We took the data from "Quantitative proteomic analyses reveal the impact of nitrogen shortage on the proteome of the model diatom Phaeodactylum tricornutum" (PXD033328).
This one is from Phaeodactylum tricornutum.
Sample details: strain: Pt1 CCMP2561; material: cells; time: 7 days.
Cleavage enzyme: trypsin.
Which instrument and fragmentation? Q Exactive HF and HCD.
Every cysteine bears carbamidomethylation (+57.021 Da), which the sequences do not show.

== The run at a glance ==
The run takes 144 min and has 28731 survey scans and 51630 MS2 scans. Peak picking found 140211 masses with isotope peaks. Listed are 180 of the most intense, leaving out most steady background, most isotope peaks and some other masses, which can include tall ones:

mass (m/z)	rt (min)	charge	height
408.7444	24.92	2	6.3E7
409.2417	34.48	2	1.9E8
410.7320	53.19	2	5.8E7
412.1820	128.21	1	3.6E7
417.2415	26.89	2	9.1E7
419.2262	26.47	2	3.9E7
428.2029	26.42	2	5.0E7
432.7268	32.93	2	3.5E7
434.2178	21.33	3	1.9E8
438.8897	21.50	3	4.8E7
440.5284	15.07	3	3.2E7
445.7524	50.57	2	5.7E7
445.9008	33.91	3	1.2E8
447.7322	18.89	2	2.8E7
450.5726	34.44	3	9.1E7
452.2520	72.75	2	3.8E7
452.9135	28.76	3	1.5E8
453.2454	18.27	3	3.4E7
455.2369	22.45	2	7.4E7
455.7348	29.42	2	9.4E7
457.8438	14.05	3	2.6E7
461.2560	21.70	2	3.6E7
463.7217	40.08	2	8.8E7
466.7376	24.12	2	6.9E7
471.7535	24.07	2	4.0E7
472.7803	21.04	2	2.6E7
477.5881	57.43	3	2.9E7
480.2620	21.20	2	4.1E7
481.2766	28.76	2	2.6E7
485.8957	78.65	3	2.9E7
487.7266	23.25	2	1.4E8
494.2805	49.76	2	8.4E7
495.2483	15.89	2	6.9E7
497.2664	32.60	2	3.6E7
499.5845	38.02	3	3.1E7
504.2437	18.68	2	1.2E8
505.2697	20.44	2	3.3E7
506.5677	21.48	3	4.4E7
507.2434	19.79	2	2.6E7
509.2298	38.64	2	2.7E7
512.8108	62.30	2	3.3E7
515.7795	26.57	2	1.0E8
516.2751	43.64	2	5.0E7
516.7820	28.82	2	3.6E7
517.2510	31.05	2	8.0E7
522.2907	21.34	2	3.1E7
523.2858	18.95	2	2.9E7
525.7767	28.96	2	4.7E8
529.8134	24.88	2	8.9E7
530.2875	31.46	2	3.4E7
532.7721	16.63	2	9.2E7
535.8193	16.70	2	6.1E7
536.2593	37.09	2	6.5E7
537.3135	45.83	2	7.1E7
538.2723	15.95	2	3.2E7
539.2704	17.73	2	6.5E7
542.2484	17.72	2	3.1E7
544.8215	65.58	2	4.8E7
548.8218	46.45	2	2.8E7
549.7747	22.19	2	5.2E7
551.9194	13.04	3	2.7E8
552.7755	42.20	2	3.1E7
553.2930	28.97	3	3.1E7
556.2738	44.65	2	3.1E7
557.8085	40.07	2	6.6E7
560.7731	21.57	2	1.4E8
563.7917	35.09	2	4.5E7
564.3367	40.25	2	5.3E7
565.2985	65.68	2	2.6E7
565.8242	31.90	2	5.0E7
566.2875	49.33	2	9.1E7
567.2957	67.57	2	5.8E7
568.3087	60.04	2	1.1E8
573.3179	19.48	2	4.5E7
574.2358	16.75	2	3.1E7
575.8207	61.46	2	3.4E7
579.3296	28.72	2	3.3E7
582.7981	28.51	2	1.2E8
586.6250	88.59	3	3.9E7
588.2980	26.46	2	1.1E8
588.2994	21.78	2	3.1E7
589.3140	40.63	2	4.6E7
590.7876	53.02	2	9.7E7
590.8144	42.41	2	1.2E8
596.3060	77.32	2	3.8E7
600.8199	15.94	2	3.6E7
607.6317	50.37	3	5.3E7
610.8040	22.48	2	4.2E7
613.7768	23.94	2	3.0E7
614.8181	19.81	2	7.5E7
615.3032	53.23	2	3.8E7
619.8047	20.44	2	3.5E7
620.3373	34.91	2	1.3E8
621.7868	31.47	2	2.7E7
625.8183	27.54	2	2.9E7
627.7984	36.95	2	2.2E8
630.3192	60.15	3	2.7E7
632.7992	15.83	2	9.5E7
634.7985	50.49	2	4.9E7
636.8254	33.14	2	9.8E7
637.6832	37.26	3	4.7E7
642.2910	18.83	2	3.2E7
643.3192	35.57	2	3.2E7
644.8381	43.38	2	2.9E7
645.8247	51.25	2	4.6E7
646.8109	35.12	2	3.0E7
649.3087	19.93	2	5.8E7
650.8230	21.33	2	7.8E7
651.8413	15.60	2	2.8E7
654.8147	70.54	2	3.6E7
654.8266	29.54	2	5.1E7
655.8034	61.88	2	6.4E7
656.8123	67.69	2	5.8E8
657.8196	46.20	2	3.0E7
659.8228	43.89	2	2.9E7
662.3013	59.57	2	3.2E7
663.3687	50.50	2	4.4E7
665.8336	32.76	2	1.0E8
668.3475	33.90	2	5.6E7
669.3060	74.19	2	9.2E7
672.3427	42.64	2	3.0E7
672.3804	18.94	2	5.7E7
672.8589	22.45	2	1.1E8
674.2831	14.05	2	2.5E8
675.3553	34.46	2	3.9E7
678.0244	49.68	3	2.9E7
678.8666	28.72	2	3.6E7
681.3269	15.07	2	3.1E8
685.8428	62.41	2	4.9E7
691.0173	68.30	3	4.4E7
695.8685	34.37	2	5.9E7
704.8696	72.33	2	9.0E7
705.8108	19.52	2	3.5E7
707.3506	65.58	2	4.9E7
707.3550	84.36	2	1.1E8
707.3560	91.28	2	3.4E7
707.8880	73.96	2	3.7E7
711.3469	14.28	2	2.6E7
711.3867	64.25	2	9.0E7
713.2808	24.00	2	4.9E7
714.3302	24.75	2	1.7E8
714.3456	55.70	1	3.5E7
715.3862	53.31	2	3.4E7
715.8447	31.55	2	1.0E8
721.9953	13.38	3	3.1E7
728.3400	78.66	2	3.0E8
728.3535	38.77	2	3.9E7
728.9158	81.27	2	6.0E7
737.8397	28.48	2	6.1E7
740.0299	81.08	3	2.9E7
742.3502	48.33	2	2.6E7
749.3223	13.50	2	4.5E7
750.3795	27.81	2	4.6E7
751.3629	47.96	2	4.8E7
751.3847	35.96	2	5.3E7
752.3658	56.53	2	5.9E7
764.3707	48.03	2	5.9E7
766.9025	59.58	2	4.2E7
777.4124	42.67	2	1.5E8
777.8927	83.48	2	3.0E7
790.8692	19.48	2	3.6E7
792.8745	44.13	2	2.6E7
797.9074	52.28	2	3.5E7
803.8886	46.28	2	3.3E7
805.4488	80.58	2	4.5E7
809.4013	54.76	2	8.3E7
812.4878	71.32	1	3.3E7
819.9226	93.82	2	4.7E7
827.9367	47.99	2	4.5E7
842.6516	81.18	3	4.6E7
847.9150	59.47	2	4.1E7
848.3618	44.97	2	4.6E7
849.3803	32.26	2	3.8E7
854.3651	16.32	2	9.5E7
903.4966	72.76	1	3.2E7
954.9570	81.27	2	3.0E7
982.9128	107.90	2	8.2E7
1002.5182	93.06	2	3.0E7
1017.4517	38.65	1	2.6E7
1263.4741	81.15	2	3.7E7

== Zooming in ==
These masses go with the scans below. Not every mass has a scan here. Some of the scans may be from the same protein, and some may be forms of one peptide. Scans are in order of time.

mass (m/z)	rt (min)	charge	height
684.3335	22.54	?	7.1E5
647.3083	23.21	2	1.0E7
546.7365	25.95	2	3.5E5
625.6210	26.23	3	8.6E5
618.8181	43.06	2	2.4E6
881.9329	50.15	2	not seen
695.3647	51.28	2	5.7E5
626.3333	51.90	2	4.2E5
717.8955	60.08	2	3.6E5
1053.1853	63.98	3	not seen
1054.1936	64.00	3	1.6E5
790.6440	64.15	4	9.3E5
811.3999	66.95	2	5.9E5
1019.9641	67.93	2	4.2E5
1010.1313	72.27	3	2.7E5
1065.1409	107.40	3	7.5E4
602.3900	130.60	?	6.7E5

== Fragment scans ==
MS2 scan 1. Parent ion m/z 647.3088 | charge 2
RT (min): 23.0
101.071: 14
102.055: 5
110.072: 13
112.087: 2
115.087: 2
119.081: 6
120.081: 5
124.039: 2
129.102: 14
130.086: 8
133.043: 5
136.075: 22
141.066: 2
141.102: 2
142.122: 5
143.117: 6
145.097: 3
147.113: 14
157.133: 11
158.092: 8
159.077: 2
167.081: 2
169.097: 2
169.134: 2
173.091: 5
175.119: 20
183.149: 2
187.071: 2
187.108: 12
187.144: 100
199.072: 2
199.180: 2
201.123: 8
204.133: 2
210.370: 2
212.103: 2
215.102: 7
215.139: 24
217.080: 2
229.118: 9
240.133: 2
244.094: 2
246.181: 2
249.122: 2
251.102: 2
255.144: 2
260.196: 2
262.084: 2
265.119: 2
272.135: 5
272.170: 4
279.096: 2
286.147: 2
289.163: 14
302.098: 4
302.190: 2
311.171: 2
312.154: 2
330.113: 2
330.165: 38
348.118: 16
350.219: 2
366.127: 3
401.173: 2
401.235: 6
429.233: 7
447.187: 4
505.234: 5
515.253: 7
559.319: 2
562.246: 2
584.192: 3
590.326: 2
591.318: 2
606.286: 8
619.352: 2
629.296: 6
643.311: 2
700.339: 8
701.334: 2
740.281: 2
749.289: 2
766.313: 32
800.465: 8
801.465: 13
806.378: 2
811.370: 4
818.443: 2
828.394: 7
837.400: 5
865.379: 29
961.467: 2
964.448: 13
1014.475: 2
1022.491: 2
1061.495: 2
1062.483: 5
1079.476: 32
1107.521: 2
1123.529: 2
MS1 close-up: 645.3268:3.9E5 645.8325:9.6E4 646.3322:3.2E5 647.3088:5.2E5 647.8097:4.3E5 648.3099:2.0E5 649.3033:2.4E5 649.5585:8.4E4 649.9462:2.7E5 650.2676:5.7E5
Proposed peptides:
1) TIDVVCTSENR [99%]
Explained peaks: immonium E = 102.055; immonium R-NH3 = 112.087; immonium C(cam) = 133.043; y1-NH3 = 158.092; y1 = 175.119; int. DV-CO = 187.108; a2 = 187.144; int. SE-H2O = 199.072; int. ID-CO = 201.123; int. DV = 215.102; b2 = 215.139; int. SE = 217.080; int. ID = 229.118; int. EN = 244.094; int. CT = 262.084; y2-NH3 = 272.135; y2 = 289.163; b3-H2O = 312.154; b3 = 330.165; y3-NH3 = 401.173; a4 = 401.235; b4 = 429.233; y4 = 505.234; y5 = 606.286; y6-NH3 = 749.289; y6 = 766.313; y7 = 865.379; y8 = 964.448; y9 = 1079.476

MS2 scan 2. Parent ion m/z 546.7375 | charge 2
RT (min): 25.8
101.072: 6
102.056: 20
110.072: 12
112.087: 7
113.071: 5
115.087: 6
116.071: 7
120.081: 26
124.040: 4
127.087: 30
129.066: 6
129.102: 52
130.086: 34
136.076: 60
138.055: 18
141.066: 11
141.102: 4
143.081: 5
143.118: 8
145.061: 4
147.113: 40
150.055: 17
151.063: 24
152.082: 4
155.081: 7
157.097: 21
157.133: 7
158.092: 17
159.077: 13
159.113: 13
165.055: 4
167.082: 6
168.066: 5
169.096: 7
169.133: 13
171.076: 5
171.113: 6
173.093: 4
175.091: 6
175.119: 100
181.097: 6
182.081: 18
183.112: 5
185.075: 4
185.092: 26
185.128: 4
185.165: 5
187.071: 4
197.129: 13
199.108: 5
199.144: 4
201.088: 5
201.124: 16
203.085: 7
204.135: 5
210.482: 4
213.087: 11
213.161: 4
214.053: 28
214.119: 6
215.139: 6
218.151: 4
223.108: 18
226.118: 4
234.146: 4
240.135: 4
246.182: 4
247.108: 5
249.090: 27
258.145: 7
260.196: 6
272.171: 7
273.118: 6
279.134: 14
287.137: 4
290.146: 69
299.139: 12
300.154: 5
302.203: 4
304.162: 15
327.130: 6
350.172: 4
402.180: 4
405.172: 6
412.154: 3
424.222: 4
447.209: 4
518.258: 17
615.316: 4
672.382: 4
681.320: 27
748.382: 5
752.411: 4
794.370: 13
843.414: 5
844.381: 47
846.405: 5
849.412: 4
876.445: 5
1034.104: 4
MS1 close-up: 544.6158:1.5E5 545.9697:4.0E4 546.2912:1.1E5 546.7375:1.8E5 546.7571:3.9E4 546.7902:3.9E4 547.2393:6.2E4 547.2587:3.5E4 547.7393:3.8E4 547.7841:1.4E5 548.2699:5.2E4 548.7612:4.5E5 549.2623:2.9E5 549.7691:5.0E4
Proposed peptides:
1) TM(ox)YYLDDR [99%]
Explained peaks: immonium R-NH3 = 112.087; immonium Y = 136.076; y1-NH3 = 158.092; y1 = 175.119; b2-CH4SO = 185.092; b2 = 249.090; y2-NH3 = 273.118; y2 = 290.146; y3 = 405.172; b3 = 412.154; y4 = 518.258; y5 = 681.320; y6 = 844.381

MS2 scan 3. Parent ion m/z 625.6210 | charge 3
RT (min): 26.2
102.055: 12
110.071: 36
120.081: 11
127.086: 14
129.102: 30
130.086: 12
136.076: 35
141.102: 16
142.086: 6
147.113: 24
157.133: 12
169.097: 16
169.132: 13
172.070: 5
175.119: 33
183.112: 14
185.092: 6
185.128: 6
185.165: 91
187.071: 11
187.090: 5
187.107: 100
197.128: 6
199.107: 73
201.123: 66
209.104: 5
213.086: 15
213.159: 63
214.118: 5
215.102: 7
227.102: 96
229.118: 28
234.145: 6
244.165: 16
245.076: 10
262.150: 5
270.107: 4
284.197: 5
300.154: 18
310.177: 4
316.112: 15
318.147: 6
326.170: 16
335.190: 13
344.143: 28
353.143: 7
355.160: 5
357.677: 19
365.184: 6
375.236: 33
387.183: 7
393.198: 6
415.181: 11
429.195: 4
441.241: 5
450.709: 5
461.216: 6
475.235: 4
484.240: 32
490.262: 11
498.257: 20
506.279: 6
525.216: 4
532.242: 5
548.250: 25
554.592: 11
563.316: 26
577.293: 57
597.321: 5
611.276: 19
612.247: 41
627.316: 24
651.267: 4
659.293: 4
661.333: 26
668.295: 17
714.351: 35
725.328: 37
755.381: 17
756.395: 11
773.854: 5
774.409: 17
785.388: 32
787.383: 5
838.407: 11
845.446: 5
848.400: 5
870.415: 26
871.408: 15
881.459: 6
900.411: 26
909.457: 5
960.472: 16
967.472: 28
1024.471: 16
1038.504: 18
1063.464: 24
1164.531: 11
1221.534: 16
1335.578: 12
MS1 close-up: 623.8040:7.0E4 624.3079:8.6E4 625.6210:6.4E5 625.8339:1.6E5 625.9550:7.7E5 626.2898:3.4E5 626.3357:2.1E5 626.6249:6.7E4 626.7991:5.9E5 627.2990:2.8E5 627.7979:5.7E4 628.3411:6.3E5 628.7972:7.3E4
Proposed peptides:
1) DVPEVNGTYDAHSDTVR [99%]
Explained peaks: immonium E = 102.055; immonium H = 110.071; immonium Y = 136.076; y1 = 175.119; a2 = 187.107; b2 = 215.102; int. VPE = 326.170; y6²⁺ = 357.677; y3 = 375.236; y7²⁺ = 393.198; y8²⁺ = 450.709; y4 = 490.262; y9²⁺ = 532.242; y5 = 577.293; y11²⁺ = 611.276; y12-H2O²⁺ = 659.293; y12²⁺ = 668.295; y6 = 714.351; y14-NH3²⁺ = 773.854; y7 = 785.388; y16-H2O²⁺ = 871.408; y8 = 900.411; y9 = 1063.464; y10 = 1164.531; y11 = 1221.534; y12 = 1335.578
Looks chimeric with: VIAPDGTVYTSK [z=2] - y1 = 147.113; b2 = 213.159; y2 = 234.145; b3 = 284.197; y3 = 335.190; y4 = 498.257; y5 = 597.321; y8 = 870.415; y9 = 967.472; y10 = 1038.504

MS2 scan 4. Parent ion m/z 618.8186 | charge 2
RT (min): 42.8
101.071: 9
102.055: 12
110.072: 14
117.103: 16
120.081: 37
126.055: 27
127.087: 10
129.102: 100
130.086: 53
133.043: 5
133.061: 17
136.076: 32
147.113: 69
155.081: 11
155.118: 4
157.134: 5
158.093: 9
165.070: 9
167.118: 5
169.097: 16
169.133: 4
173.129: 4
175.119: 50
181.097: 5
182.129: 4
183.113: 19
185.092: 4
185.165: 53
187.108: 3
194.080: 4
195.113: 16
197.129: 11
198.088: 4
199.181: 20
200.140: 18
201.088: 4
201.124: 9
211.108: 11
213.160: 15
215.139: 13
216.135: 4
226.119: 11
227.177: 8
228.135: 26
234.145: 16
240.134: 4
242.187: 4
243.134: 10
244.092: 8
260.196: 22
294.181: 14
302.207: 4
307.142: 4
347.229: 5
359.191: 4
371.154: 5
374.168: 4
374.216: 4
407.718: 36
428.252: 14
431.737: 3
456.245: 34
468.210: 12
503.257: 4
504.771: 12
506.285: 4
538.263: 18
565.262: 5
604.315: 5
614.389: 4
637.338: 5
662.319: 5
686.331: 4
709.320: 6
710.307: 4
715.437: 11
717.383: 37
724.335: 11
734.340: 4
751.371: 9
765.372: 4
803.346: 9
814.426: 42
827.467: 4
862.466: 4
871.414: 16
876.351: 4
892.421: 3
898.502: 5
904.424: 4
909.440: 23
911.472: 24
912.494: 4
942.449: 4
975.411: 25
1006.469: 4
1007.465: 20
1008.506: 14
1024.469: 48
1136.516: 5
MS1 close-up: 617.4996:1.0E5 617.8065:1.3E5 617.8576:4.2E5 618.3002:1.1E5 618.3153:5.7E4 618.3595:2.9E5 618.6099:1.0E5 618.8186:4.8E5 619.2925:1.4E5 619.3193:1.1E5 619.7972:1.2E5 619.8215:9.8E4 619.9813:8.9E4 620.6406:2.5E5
Proposed peptides:
1) LVDGTNVFSER [90%]
Explained peaks: immonium E = 102.055; immonium F = 120.081; y1-NH3 = 158.093; y1 = 175.119; a2 = 185.165; b2 = 213.160; y3-NH3 = 374.168; y4 = 538.263; y5 = 637.338; y6-NH3 = 734.340; y6 = 751.371; y8-NH3 = 892.421; y8 = 909.440; y9-H2O = 1006.469; y9 = 1024.469

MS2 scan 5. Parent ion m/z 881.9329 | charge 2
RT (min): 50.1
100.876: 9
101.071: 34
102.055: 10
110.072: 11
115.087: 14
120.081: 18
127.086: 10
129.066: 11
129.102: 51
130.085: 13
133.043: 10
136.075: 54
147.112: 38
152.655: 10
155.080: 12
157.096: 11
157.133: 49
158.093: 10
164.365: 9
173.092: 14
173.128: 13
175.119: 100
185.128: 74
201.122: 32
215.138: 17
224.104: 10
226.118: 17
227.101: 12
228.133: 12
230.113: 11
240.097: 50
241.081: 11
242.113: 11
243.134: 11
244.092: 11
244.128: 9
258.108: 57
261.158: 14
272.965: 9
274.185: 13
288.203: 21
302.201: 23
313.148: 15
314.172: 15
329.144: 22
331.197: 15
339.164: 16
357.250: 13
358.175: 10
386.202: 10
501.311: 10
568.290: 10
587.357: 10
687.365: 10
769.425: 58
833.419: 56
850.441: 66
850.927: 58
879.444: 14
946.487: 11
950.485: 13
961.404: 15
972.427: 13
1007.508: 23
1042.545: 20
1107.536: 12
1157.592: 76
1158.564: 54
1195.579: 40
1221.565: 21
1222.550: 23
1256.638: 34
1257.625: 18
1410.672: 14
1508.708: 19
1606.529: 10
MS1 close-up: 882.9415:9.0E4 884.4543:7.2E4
Proposed peptides:
1) LAEQVDCLGM(ox)QNLVR with an M+1 precursor [95%]
Explained peaks: immonium Q = 101.071; immonium E = 102.055; immonium C(cam) = 133.043; a2 = 157.133; y1-NH3 = 158.093; y1 = 175.119; b2 = 185.128; y2 = 274.185; b3 = 314.172; y4 = 501.311; y7-CH4SO = 769.425; y7 = 833.419; y9-CH4SO = 1042.545; y10 = 1221.565; y11-CH4SO = 1256.638

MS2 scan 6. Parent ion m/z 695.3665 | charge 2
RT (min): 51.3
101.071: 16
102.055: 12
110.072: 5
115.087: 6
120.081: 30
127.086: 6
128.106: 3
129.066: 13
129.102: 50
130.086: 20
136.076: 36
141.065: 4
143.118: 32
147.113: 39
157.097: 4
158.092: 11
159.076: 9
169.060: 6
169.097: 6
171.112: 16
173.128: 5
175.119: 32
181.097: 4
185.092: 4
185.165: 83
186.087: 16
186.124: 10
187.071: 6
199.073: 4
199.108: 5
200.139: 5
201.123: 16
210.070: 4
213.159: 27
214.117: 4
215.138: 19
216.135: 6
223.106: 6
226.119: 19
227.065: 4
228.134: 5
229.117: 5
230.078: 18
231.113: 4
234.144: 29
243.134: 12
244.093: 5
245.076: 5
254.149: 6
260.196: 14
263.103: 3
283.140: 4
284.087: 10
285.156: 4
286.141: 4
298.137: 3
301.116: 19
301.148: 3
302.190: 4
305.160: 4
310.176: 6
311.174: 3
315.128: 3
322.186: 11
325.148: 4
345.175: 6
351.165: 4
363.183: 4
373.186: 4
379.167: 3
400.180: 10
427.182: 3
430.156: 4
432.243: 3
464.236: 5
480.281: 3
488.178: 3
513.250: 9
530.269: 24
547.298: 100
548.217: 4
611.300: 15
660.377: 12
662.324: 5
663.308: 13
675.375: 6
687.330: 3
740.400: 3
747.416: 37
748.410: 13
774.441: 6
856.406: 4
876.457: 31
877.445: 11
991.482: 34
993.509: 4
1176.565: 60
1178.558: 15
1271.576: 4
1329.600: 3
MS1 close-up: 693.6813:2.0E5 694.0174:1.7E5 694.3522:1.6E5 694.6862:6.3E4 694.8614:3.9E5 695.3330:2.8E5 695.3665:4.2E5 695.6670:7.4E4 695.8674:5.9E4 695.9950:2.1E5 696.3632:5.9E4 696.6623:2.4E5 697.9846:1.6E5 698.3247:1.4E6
Proposed peptides:
1) LVGQDESIPQFR with an M+1 precursor [99%]
Explained peaks: immonium Q = 101.071; immonium E = 102.055; immonium F = 120.081; y1-NH3 = 158.092; y1 = 175.119; a2 = 185.165; b2 = 213.159; int. VGQ = 285.156; int. GQD = 301.116; y2-NH3 = 305.160; y2 = 322.186; int. PQF = 373.186; int. VGQD = 400.180; int. GQDE = 430.156; y4-NH3 = 530.269; y4 = 547.298; y5 = 660.377; y6 = 747.416; y7 = 876.457; y8 = 991.482; y10 = 1176.565

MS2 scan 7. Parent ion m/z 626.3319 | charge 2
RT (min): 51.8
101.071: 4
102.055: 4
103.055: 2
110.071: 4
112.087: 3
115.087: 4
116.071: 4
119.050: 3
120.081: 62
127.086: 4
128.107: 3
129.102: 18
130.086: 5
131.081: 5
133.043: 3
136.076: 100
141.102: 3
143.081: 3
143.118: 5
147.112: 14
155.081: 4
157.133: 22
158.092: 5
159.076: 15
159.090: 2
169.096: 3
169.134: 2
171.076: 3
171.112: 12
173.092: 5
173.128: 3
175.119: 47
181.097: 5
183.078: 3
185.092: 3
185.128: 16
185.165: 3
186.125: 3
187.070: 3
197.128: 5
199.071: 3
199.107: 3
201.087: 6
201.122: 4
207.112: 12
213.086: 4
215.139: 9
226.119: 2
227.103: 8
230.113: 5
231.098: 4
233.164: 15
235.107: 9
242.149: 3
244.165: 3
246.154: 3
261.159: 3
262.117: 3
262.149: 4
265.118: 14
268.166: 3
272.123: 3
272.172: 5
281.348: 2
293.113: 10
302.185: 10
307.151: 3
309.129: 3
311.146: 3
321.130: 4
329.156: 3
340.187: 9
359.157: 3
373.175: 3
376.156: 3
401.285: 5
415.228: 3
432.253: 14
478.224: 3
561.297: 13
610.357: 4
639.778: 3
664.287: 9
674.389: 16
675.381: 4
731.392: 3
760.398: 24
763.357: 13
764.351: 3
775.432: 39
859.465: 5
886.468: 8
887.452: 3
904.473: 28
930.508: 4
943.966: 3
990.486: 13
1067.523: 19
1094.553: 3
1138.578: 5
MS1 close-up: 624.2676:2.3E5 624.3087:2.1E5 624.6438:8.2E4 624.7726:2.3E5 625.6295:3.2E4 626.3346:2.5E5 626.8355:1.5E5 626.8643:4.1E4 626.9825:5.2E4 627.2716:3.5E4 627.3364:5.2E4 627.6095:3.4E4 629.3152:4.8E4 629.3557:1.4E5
Proposed peptides:
1) LAYETLESGIR [99%]
Explained peaks: immonium E = 102.055; immonium R-NH3 = 112.087; immonium Y = 136.076; a2 = 157.133; y1-NH3 = 158.092; y1 = 175.119; b2 = 185.128; y4-NH3 = 415.228; y4 = 432.253; y5 = 561.297; y6 = 674.389; y7 = 775.432; y8-H2O = 886.468; y8-NH3 = 887.452; y8 = 904.473; y9 = 1067.523; y10 = 1138.578

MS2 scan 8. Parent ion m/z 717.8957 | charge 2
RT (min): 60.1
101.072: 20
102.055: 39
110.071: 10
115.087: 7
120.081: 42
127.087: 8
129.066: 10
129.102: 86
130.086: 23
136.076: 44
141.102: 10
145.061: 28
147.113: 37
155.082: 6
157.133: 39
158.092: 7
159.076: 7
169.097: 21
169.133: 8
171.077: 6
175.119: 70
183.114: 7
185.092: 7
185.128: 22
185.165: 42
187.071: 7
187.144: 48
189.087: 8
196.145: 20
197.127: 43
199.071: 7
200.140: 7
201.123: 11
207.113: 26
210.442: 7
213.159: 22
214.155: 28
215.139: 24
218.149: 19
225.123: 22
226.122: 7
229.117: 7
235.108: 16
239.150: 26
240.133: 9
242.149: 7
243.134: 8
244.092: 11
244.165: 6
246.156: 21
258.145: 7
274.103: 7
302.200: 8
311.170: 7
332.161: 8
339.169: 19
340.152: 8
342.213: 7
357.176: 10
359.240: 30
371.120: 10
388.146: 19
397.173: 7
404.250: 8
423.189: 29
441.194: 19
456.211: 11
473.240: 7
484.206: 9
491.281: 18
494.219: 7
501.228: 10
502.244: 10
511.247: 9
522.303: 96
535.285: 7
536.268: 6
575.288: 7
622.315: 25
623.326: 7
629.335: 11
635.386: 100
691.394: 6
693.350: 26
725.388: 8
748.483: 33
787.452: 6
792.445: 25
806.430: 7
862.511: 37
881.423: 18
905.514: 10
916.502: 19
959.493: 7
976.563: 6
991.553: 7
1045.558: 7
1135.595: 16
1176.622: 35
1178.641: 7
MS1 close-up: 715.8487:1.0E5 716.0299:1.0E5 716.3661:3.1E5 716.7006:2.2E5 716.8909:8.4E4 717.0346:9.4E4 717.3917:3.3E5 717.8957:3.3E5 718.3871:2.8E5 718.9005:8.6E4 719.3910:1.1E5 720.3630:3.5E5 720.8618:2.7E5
Proposed peptides:
1) QLDTAITSISSVAK with an M+1 precursor [99%]
Explained peaks: a1 = 101.072; y1-H2O = 129.102; y1-NH3 = 130.086; y1 = 147.113; y2-H2O = 200.140; y2-NH3 = 201.123; a2 = 214.155; y2 = 218.149; b2-NH3 = 225.123; b2 = 242.149; b3-H2O = 339.169; b3-NH3 = 340.152; b3 = 357.176; y4 = 404.250; b4-NH3 = 441.194; y5 = 491.281; b5-H2O = 511.247; y7 = 691.394; b7-H2O = 725.388; y8 = 792.445; y10 = 976.563

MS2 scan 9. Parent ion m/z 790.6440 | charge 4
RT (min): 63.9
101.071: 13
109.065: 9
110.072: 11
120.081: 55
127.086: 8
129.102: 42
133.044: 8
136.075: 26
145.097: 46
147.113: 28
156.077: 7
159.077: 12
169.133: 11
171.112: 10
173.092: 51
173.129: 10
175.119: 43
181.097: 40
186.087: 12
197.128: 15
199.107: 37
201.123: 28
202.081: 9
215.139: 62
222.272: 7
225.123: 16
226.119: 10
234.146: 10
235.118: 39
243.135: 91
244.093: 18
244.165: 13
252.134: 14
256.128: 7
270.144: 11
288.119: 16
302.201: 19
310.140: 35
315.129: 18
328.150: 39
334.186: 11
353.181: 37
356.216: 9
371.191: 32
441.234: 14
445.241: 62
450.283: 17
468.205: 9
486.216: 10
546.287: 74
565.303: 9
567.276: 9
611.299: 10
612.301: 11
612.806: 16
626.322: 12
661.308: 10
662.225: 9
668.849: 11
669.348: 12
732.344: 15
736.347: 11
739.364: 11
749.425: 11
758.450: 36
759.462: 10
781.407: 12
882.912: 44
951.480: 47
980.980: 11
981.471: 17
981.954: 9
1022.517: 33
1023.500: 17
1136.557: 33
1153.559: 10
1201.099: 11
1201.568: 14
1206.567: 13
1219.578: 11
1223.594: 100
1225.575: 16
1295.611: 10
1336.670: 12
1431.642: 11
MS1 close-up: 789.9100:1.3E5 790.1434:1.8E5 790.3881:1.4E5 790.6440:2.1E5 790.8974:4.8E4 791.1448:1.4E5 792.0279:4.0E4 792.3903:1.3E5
Proposed peptides:
1) TADPTATVPTELPVPHVHAAEGSFADTPNSK with an M+2 precursor [90%]
Explained peaks: immonium H = 110.072; immonium F = 120.081; y1-H2O = 129.102; a2 = 145.097; y1 = 147.113; b2 = 173.092; y2 = 234.146; int. PTA-H2O = 252.134; int. PTA = 270.144; b3 = 288.119; int. PTE-H2O = 310.140; int. PTE = 328.150; int. VPH = 334.186; int. PTAT = 371.191; int. PTEL = 441.234; y4 = 445.241; b5-H2O = 468.205; b5 = 486.216; y5 = 546.287; y6 = 661.308; b20³⁺ = 669.348; y7 = 732.344; b8-H2O = 739.364; y17²⁺ = 882.912; y19²⁺ = 980.980; y23²⁺ = 1201.099; y26²⁺ = 1336.670; y14 = 1431.642

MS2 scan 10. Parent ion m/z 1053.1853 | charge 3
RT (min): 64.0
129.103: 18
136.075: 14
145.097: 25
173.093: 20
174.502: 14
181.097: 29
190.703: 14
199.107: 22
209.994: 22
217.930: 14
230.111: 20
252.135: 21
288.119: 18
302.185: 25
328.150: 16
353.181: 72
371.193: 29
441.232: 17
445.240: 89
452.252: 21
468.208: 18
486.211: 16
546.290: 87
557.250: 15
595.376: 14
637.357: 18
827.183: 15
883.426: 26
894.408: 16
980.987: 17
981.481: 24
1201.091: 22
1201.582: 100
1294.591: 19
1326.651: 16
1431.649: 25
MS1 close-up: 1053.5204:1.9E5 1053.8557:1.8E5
Proposed peptides:
1) TADPTATVPTELPVPHVHAAEGSFADTPNSK [90%]
Explained peaks: y1-H2O = 129.103; a2 = 145.097; b2 = 173.093; b3 = 288.119; int. PTE = 328.150; int. PTAT = 371.193; int. PTEL = 441.232; y4 = 445.240; b5-H2O = 468.208; y5 = 546.290; b6 = 557.250; int. PTELPV = 637.357; y19²⁺ = 980.987; y19²⁺ M+1 = 981.481; y23²⁺ = 1201.091; y13 = 1294.591; y14 = 1431.649

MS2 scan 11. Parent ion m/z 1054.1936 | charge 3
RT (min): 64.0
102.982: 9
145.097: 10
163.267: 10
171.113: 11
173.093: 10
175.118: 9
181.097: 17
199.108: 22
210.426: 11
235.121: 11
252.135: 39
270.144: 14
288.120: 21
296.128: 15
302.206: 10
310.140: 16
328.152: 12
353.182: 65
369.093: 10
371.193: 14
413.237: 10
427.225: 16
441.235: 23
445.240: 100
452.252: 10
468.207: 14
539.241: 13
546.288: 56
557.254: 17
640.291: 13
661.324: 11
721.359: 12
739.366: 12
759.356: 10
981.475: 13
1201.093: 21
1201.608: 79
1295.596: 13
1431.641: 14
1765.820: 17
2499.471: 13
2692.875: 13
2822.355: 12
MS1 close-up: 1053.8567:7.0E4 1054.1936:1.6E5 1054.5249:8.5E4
Proposed peptides:
1) TADPTATVPTELPVPHVHAAEGSFADTPNSK with an M+3 precursor [90%]
Explained peaks: a2 = 145.097; b2 = 173.093; int. PTA-H2O = 252.135; int. PTA = 270.144; b3 = 288.120; int. PTE-H2O = 310.140; int. PTE = 328.152; int. PTAT = 371.193; y4-H2O = 427.225; int. PTEL = 441.235; y4 = 445.240; b5-H2O = 468.207; b6-H2O = 539.241; y5 = 546.288; b6 = 557.254; b7-H2O = 640.291; y6 = 661.324; b8-H2O = 739.366; y23²⁺ = 1201.093; y14 = 1431.641

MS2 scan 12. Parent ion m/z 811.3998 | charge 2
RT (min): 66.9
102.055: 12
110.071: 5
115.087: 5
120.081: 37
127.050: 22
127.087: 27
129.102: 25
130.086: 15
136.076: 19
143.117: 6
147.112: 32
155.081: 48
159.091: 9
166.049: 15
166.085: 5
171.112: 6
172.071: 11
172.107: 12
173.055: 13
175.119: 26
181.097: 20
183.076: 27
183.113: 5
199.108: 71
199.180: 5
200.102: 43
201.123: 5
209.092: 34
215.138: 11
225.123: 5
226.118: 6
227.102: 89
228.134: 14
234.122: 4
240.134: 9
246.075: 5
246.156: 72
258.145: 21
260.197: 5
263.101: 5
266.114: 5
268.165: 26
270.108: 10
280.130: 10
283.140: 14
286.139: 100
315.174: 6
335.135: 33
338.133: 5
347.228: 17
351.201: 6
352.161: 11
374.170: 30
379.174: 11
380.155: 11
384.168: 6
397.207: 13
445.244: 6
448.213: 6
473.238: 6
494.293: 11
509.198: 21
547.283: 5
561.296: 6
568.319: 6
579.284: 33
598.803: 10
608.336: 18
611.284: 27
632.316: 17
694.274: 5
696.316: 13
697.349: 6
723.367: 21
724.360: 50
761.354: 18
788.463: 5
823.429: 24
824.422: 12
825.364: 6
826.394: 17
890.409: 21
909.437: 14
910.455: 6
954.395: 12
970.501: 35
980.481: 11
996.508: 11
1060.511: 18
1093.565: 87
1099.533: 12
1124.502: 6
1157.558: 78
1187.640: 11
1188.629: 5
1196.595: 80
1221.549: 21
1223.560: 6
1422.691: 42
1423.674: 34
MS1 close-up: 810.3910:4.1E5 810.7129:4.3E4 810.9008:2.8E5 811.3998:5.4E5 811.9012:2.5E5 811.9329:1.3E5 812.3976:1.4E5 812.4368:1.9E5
Proposed peptides:
1) AQPEPEFVYLSDAR [99%]
Explained peaks: immonium E = 102.055; immonium F = 120.081; immonium Y = 136.076; a2 = 172.107; y1 = 175.119; b2-NH3 = 183.076; b2 = 200.102; y2 = 246.156; b3-NH3 = 280.130; int. PEF = 374.170; y4 = 448.213; int. PEFV = 473.238; y5 = 561.296; y10²⁺ = 598.803; y6 = 724.360; y7 = 823.429; y8 = 970.501; y9 = 1099.533; b10-NH3 = 1157.558; y10 = 1196.595; y12 = 1422.691

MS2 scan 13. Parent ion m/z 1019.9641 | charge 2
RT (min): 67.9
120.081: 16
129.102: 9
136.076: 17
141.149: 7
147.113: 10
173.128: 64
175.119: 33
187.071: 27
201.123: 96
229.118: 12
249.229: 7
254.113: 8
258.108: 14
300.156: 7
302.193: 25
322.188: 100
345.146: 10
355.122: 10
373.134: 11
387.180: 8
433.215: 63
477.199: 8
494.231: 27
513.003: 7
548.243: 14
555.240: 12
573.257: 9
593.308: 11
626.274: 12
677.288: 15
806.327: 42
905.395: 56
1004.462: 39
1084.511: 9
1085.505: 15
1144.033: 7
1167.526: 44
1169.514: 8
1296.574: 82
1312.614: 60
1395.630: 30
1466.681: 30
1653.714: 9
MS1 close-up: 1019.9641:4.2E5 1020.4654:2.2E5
Proposed peptides:
1) SLADGEAVEYVVEEDSNGR [99%]
Explained peaks: immonium Y = 136.076; a2 = 173.128; y1 = 175.119; int. AD = 187.071; b2 = 201.123; int. VE = 229.118; int. GEA = 258.108; int. LAD = 300.156; int. ADGE = 373.134; y4 = 433.215; y5 = 548.243; b6-H2O = 555.240; b6 = 573.257; b7-H2O = 626.274; y6 = 677.288; y7 = 806.327; y8 = 905.395; y9 = 1004.462; y10 = 1167.526; y11 = 1296.574; y12 = 1395.630; y13 = 1466.681

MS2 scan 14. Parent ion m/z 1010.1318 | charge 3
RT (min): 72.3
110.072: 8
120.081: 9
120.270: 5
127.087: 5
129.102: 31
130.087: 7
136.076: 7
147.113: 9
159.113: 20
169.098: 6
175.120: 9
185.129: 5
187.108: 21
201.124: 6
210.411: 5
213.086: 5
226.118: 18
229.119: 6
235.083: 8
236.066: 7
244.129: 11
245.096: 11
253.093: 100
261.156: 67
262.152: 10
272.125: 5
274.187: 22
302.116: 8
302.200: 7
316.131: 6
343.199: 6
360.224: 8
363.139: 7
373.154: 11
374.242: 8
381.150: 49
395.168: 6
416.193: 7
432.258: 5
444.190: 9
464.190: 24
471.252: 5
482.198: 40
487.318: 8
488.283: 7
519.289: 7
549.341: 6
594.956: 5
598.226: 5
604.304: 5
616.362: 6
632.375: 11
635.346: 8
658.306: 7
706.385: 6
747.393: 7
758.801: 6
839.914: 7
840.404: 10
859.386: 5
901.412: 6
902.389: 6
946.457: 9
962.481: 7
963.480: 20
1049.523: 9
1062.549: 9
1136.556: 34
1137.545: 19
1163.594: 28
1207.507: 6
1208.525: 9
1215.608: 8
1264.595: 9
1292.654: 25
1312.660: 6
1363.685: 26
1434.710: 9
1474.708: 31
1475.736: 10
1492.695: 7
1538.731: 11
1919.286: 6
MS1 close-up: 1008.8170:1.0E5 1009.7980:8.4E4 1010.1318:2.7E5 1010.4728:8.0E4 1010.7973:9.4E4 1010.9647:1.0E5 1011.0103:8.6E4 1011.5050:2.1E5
Proposed peptides:
1) VCGFNESPSGEASTIDLQSSTNDLSAVSR [90%]
Explained peaks: immonium F = 120.081; y1 = 175.120; y2 = 262.152; y4 = 432.258; b4 = 464.190; y5 = 519.289; y6 = 632.375; y7 = 747.393; y9 = 962.481; y10 = 1049.523; y11 = 1136.556; y12 = 1264.595; y14-H2O = 1474.708

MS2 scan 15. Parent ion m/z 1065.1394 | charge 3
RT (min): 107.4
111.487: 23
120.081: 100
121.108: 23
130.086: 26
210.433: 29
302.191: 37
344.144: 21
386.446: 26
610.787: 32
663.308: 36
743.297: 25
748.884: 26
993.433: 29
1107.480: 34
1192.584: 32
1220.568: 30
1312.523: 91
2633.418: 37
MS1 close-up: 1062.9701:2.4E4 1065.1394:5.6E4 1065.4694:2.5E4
Proposed peptides:
1) FQSRPDDFNLFALDDVGDDFSETAEGER with an M+1 precursor [60%]
2) none of these [40%]
Explained peaks: immonium F = 120.081; int. LDD = 344.144; b10²⁺ = 610.787; b8 = 993.433; b9 = 1107.480; b10 = 1220.568; y12 = 1312.523

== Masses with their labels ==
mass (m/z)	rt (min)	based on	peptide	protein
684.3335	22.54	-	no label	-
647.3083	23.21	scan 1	TIDVVCTSENR	Ribosomal eL28/Mak16 domain-containing protein (A0A8J9SD54)
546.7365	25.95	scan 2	TM(ox)YYLDDR	NAD(P)-binding domain-containing protein (B5Y3K5)
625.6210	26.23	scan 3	DVPEVNGTYDAHSDTVR	2-oxoacid dehydrogenase acyltransferase catalytic domain-containing protein (A0A8J9TUD3)
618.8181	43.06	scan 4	LVDGTNVFSER	NAD(P)-binding domain-containing protein (B5Y3K5)
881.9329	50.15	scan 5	LAEQVDCLGM(ox)QNLVR with an M+1 precursor	NAD(P)-binding domain-containing protein (B5Y3K5)
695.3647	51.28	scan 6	LVGQDESIPQFR with an M+1 precursor	NAD(P)-binding domain-containing protein (B5Y3K5)
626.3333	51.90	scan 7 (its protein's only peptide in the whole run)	LAYETLESGIR	J domain-containing protein (B7G3E5) (rests on one peptide)
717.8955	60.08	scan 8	QLDTAITSISSVAK with an M+1 precursor	NAD(P)-binding domain-containing protein (B5Y3K5)
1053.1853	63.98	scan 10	TADPTATVPTELPVPHVHAAEGSFADTPNSK	2-oxoacid dehydrogenase acyltransferase catalytic domain-containing protein (A0A8J9TUD3)
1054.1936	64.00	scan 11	TADPTATVPTELPVPHVHAAEGSFADTPNSK with an M+3 precursor	2-oxoacid dehydrogenase acyltransferase catalytic domain-containing protein (A0A8J9TUD3)
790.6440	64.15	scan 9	TADPTATVPTELPVPHVHAAEGSFADTPNSK with an M+2 precursor	2-oxoacid dehydrogenase acyltransferase catalytic domain-containing protein (A0A8J9TUD3)
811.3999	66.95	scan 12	AQPEPEFVYLSDAR	NAD(P)-binding domain-containing protein (B5Y3K5)
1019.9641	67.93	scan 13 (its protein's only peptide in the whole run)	SLADGEAVEYVVEEDSNGR	CSD domain-containing protein (A0A8J9X8C8) (rests on one peptide)
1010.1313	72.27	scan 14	VCGFNESPSGEASTIDLQSSTNDLSAVSR	NAD(P)-binding domain-containing protein (B5Y3K5)
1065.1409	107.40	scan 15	FQSRPDDFNLFALDDVGDDFSETAEGER with an M+1 precursor (uncertain)	NAD(P)-binding domain-containing protein (B5Y3K5), if the peptide is right
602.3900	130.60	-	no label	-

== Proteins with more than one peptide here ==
- Scans 2, 4, 5, 6, 8, 12 and 14: 7 peptides of NAD(P)-binding domain-containing protein (PHATR_46720, B5Y3K5). These scans cover residues 161-174, 179-197, 337-351, 575-586, 628-641 and 716-744 of its 795 residues. Scan 15 may belong here too.
- Scans 3, 9, 10 and 11: 2 peptides of 2-oxoacid dehydrogenase acyltransferase catalytic domain-containing protein (PTTT1_LOCUS40172, A0A8J9TUD3). These scans cover residues 1-31 and 92-108 of its 258 residues.